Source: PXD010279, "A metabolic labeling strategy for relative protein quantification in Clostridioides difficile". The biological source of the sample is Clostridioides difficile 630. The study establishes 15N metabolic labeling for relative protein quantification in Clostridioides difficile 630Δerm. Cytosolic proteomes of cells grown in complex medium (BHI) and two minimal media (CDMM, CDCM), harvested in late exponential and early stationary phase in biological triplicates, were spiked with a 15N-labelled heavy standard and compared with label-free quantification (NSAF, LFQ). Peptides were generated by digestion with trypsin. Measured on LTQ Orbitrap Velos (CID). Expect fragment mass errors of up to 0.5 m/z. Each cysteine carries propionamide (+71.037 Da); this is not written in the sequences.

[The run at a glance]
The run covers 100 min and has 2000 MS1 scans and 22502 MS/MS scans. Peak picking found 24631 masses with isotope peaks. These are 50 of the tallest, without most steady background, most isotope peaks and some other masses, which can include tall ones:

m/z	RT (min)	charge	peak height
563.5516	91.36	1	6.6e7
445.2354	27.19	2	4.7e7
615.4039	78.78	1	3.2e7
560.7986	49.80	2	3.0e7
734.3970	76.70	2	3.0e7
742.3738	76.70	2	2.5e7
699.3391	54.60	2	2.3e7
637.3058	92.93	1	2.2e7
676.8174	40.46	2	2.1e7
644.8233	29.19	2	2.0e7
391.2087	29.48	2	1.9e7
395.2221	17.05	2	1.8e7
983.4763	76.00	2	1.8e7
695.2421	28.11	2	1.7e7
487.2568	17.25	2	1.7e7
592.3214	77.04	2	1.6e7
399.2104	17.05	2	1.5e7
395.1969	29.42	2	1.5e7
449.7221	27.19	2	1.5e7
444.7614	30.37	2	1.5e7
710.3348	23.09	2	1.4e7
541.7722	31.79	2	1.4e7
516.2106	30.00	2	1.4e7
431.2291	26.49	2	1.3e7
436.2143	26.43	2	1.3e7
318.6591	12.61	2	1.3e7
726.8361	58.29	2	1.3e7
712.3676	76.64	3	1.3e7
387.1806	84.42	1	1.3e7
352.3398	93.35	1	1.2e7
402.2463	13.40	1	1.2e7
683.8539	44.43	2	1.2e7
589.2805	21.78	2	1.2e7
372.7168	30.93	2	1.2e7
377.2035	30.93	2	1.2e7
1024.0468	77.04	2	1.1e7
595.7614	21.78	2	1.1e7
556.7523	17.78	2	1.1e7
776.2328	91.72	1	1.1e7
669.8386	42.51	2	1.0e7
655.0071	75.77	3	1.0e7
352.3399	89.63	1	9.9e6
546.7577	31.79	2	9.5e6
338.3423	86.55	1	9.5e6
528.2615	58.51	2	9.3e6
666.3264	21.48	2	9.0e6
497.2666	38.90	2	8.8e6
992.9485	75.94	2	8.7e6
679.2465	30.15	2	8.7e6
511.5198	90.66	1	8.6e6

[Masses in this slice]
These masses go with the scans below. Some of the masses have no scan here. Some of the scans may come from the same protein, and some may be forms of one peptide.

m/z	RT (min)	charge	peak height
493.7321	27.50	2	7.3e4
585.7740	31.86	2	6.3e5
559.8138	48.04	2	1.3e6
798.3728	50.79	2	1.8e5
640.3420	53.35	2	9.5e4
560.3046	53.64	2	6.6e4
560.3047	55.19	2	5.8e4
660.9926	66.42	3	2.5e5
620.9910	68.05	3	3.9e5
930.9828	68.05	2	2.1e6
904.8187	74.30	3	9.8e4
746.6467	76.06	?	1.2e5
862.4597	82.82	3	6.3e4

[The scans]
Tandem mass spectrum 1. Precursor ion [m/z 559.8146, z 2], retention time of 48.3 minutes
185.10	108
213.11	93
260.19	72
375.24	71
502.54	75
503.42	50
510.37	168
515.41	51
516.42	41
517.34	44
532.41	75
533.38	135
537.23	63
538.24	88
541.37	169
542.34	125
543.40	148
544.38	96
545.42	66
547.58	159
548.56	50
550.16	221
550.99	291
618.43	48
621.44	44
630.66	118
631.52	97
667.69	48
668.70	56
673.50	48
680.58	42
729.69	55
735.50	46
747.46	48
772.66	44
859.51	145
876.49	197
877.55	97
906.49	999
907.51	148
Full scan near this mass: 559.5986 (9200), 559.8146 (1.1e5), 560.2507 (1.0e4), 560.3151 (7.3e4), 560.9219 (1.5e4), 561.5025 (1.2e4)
Putative IDs: {"VIGNNFVDIK": "firm, 99%"}
From: DNA-directed RNA polymerase subunit beta (rpoB, Q18CF1)
Interpreted peaks: a2 (185.10), b2 (213.11), y2 (260.19), y3 (375.24), y9++ (510.37), parent-H2O++ (550.99), y5 (621.44), y6 (735.50), b8 (859.51), y8 (906.49), y8 13C (907.51)

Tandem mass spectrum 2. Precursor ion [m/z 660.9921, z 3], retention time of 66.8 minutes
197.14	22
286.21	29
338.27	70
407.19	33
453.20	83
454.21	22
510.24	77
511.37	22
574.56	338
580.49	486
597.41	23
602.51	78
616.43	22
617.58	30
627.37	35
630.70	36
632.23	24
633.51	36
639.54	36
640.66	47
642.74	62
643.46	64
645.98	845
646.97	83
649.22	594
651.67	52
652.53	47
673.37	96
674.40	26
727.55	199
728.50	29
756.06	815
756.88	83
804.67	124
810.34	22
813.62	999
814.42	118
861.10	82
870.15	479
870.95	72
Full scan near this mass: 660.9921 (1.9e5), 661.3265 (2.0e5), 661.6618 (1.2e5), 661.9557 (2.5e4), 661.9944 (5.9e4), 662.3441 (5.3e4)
Putative IDs: {"EILDGYSDEEEIKEAIK": "good, 90%"}
From: DNA-directed RNA polymerase subunit beta (rpoB, Q18CF1)
Interpreted peaks: b3-H2O (338.27), b4-H2O (453.20), b4-H2O 13C (454.21), b5-H2O (510.24), b5-H2O 13C (511.37), y15+++ (580.49), y10++ (602.51), y11++ (645.98), b6-H2O (673.37), b6-H2O 13C (674.40), y12++ (727.55), y13++ (756.06), y14-H2O++ (804.67), y14++ (813.62), y15-H2O++ or b15++ (861.10), y15++ (870.15)

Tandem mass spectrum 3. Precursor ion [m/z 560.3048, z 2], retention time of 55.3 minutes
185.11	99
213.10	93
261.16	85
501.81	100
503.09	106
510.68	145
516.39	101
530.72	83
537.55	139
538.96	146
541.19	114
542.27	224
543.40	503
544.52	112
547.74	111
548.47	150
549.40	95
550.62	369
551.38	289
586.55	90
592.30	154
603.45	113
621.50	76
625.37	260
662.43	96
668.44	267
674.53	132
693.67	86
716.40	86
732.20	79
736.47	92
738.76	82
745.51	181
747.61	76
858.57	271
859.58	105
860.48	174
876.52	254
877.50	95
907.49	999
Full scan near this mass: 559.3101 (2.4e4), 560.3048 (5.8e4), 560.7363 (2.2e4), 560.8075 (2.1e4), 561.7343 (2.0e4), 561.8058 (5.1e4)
Putative IDs: {"VIGNN[Deamidated]FVDIK": "good, 90%", "VIGN[Deamidated]NFVDIK": "speculative, 5%"}
The fragments leave the site open.
From: DNA-directed RNA polymerase subunit beta (rpoB, Q18CF1)
Interpreted peaks for the leading candidate: a2 (185.11), b2 (213.10), y5-H2O (603.45), y5 (621.50), y6 (736.47), b7 (745.51), b8 (860.48), y8 (907.49)

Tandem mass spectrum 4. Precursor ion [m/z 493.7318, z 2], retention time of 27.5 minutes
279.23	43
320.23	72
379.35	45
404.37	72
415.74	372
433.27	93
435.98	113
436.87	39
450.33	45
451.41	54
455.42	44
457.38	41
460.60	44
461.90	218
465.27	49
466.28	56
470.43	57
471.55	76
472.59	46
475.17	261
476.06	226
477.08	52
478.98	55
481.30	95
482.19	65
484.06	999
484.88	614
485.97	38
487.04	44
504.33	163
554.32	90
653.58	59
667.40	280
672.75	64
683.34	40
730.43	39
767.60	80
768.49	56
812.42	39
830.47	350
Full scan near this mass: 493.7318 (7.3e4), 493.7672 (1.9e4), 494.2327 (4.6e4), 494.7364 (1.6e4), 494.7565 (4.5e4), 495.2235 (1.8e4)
Putative IDs: {"GVYYAEER": "firm, 99%"}
From: DNA-directed RNA polymerase subunit beta (rpoB, Q18CF1)
Interpreted peaks: b3 (320.23), y6++ (415.74), y3 (433.27), y4 (504.33), b5 (554.32), y5 (667.40), b6 (683.34), y6 (830.47)

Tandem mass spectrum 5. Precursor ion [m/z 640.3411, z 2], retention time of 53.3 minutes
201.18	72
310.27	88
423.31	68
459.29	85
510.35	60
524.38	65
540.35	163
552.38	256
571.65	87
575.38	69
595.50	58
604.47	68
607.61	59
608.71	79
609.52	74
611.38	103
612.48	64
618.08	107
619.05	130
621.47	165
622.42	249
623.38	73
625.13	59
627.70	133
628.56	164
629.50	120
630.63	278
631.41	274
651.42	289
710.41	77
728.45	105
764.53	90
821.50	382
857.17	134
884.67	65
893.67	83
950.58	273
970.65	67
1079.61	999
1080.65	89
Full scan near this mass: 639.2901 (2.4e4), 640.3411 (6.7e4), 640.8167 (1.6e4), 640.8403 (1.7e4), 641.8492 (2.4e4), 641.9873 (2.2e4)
Putative IDs: {"TVEEGLVEIYK": "firm, 99%"}
From: DNA-directed RNA polymerase subunit beta (rpoB, Q18CF1)
Interpreted peaks: b2 (201.18), y2 (310.27), y3 (423.31), b4 (459.29), y9++ (540.35), y4 (552.38), b6-H2O (611.38), y5 (651.42), b7-H2O (710.41), b7 (728.45), y6 (764.53), y7 (821.50), y8 (950.58), b9 (970.65), y9 (1079.61), y9 13C (1080.65)

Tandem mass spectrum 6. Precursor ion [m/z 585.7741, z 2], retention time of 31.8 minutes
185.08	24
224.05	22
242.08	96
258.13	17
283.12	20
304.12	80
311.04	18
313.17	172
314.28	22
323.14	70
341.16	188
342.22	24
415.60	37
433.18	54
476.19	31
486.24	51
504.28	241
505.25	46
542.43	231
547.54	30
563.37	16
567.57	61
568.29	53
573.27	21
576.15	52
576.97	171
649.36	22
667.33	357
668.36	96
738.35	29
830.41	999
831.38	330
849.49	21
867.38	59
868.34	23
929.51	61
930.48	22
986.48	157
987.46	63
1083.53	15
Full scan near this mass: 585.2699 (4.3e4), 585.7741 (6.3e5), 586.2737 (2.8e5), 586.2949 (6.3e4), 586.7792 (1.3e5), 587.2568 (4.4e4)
Relative to scan 4, the neutral mass is about 184.08 Da heavier. Recurring here: scan 4's y3, y5 and y6. Moved by the same mass: that scan's b5 to 738.35 (b7 here), b6 to 867.38 (b8 here).
Putative IDs: {"SPGVYYAEER": "firm, 99%"}
From: DNA-directed RNA polymerase subunit beta (rpoB, Q18CF1)
Interpreted peaks: b2 (185.08), b3-H2O (224.05), b3 (242.08), y2 (304.12), a4 (313.17), b4-H2O (323.14), b4 (341.16), y3 (433.18), a5 (476.19), y4 or b5 (504.28), y9++ (542.43), parent-H2O++ (576.97), y5 (667.33), y5 13C (668.36), b7 (738.35), y6 (830.41), y6 13C (831.38), b8-H2O (849.49), b8 (867.38), b8 13C (868.34), y7 (929.51), y7 13C (930.48), y8 (986.48), y8 13C (987.46), y9 (1083.53)

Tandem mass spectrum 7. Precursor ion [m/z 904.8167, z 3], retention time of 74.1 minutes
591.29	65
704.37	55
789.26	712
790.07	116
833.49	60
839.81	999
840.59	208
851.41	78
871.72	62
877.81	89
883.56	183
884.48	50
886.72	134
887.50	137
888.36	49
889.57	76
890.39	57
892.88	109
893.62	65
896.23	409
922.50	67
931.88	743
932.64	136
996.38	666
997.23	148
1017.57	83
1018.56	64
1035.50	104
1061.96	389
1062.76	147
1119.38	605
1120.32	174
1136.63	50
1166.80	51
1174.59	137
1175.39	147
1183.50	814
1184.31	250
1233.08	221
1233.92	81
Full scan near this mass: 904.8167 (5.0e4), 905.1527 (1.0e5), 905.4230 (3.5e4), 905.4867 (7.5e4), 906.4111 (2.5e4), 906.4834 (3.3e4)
Putative IDs: {"M[Oxidation]TVQDMEAITPQALVNIRPVSAAIK": "good, 90%"}
From: DNA-directed RNA polymerase subunit beta (rpoB, Q18CF1)
Interpreted peaks: b5 (591.29), b6-H2O (704.37), y15++ or y22+++ (789.26), y16++ (839.81), b7 (851.41), y17++ (896.23), y18++ (931.88), y19++ (996.38), b9-H2O (1017.57), b9-H2O 13C (1018.56), b9 (1035.50), y20++ (1061.96), y21++ (1119.38), b10 (1136.63), y22++ (1183.50), y23++ (1233.08)

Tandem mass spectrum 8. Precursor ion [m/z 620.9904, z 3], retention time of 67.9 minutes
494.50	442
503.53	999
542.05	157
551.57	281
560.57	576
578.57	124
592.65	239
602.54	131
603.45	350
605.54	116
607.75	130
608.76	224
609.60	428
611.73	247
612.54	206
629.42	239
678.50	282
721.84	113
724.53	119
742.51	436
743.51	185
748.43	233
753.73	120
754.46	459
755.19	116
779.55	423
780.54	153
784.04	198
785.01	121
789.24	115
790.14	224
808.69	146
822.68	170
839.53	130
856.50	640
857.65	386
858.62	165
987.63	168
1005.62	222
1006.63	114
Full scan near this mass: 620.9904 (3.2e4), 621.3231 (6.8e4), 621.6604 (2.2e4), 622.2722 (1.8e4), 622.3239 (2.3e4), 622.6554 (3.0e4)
Putative IDs: {"ISAEDIINPETGEVFVK": "good, 90%"}
From: DNA-directed RNA polymerase subunit beta (rpoB, Q18CF1)
Interpreted peaks: y9++ (503.53), b10++ (542.05), y10++ (560.57), b11++ (592.65), y5-H2O (603.45), b6 (629.42), y6 (678.50), b7-H2O (724.53), b7 (742.51), b7 13C (743.51), y7 (779.55), y7 13C (780.54), b15++ (808.69), b8 (856.50), b8 13C (857.65), y9 (1005.62), y9 13C (1006.63)

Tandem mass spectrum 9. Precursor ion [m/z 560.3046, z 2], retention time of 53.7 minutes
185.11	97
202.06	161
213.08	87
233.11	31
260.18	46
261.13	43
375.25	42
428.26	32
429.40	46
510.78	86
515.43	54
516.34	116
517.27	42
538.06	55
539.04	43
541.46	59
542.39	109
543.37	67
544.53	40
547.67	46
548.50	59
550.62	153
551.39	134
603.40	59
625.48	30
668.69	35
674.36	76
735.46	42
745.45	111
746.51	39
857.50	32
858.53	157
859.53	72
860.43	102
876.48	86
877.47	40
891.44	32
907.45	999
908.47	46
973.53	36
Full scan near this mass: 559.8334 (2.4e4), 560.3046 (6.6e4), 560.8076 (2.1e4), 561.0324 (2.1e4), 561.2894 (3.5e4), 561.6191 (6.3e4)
Same precursor as scan 3, but 2 min earlier. A modification may sit on another residue here, which would move the fragments between the two sites. Shared peaks include that scan's b2, b7, b8 and y8.
Putative IDs: {"VIGN[Deamidated]NFVDIK": "good, 90%", "VIGNN[Deamidated]FVDIK": "speculative, 5%"}
The fragments leave the site open.
From: DNA-directed RNA polymerase subunit beta (rpoB, Q18CF1)
Interpreted peaks for the leading candidate: a2 (185.11), b2 (213.08), y2 (260.18), y3 (375.25), y9++ (510.78), y5-H2O (603.40), y6 (735.46), b7 (745.45), b7 13C (746.51), b8 (860.43), y8 (907.45), y8 13C (908.47), b9 (973.53)

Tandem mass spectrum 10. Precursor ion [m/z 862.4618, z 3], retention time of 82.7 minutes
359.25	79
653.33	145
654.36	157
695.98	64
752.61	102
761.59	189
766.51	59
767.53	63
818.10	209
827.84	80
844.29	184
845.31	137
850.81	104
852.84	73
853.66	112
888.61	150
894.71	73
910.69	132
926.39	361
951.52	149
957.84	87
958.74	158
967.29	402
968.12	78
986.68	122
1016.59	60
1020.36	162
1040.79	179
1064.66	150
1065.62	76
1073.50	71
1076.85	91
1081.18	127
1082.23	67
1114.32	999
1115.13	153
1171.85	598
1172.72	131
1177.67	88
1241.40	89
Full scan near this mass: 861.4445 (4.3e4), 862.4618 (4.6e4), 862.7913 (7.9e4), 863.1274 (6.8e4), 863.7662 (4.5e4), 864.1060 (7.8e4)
Putative IDs: {"LRPGEPPTVESASSLLNALFFDPK": "firm, 99%"}
From: DNA-directed RNA polymerase subunit beta (rpoB, Q18CF1)
Interpreted peaks: y3 (359.25), y5 (653.33), b14-H2O++ (695.98), b15-H2O++ (752.61), b15++ (761.59), y6 (766.51), b16++ (818.10), b18++ (910.69), y8 (951.52), b19++ (967.29), b20++ (1040.79), y9 (1064.66), y9 13C (1065.62), b10 (1076.85), b21++ (1114.32), b22++ (1171.85), y10 (1177.67)

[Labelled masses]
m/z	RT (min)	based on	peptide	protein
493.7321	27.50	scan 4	GVYYAEER	rpoB
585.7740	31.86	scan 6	SPGVYYAEER	rpoB
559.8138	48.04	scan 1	VIGNNFVDIK	rpoB
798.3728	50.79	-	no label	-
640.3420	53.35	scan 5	TVEEGLVEIYK	rpoB
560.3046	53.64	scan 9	VIGN[Deamidated]NFVDIK (site uncertain)	rpoB
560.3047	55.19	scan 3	VIGNN[Deamidated]FVDIK (site uncertain)	rpoB
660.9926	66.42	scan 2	EILDGYSDEEEIKEAIK	rpoB
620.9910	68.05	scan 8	ISAEDIINPETGEVFVK	rpoB
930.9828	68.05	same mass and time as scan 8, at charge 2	ISAEDIINPETGEVFVK	rpoB
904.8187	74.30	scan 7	M[Oxidation]TVQDMEAITPQALVNIRPVSAAIK	rpoB
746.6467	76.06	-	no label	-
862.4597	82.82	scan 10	LRPGEPPTVESASSLLNALFFDPK	rpoB

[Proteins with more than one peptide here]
- Scans 1, 2, 3, 4, 5, 6, 7, 8, 9 and 10: 8 peptides of DNA-directed RNA polymerase subunit beta (rpoB, Q18CF1). These scans cover residues 140-149, 227-237, 239-262, 288-304, 337-346, 369-385 and 455-479 of its 1238 residues.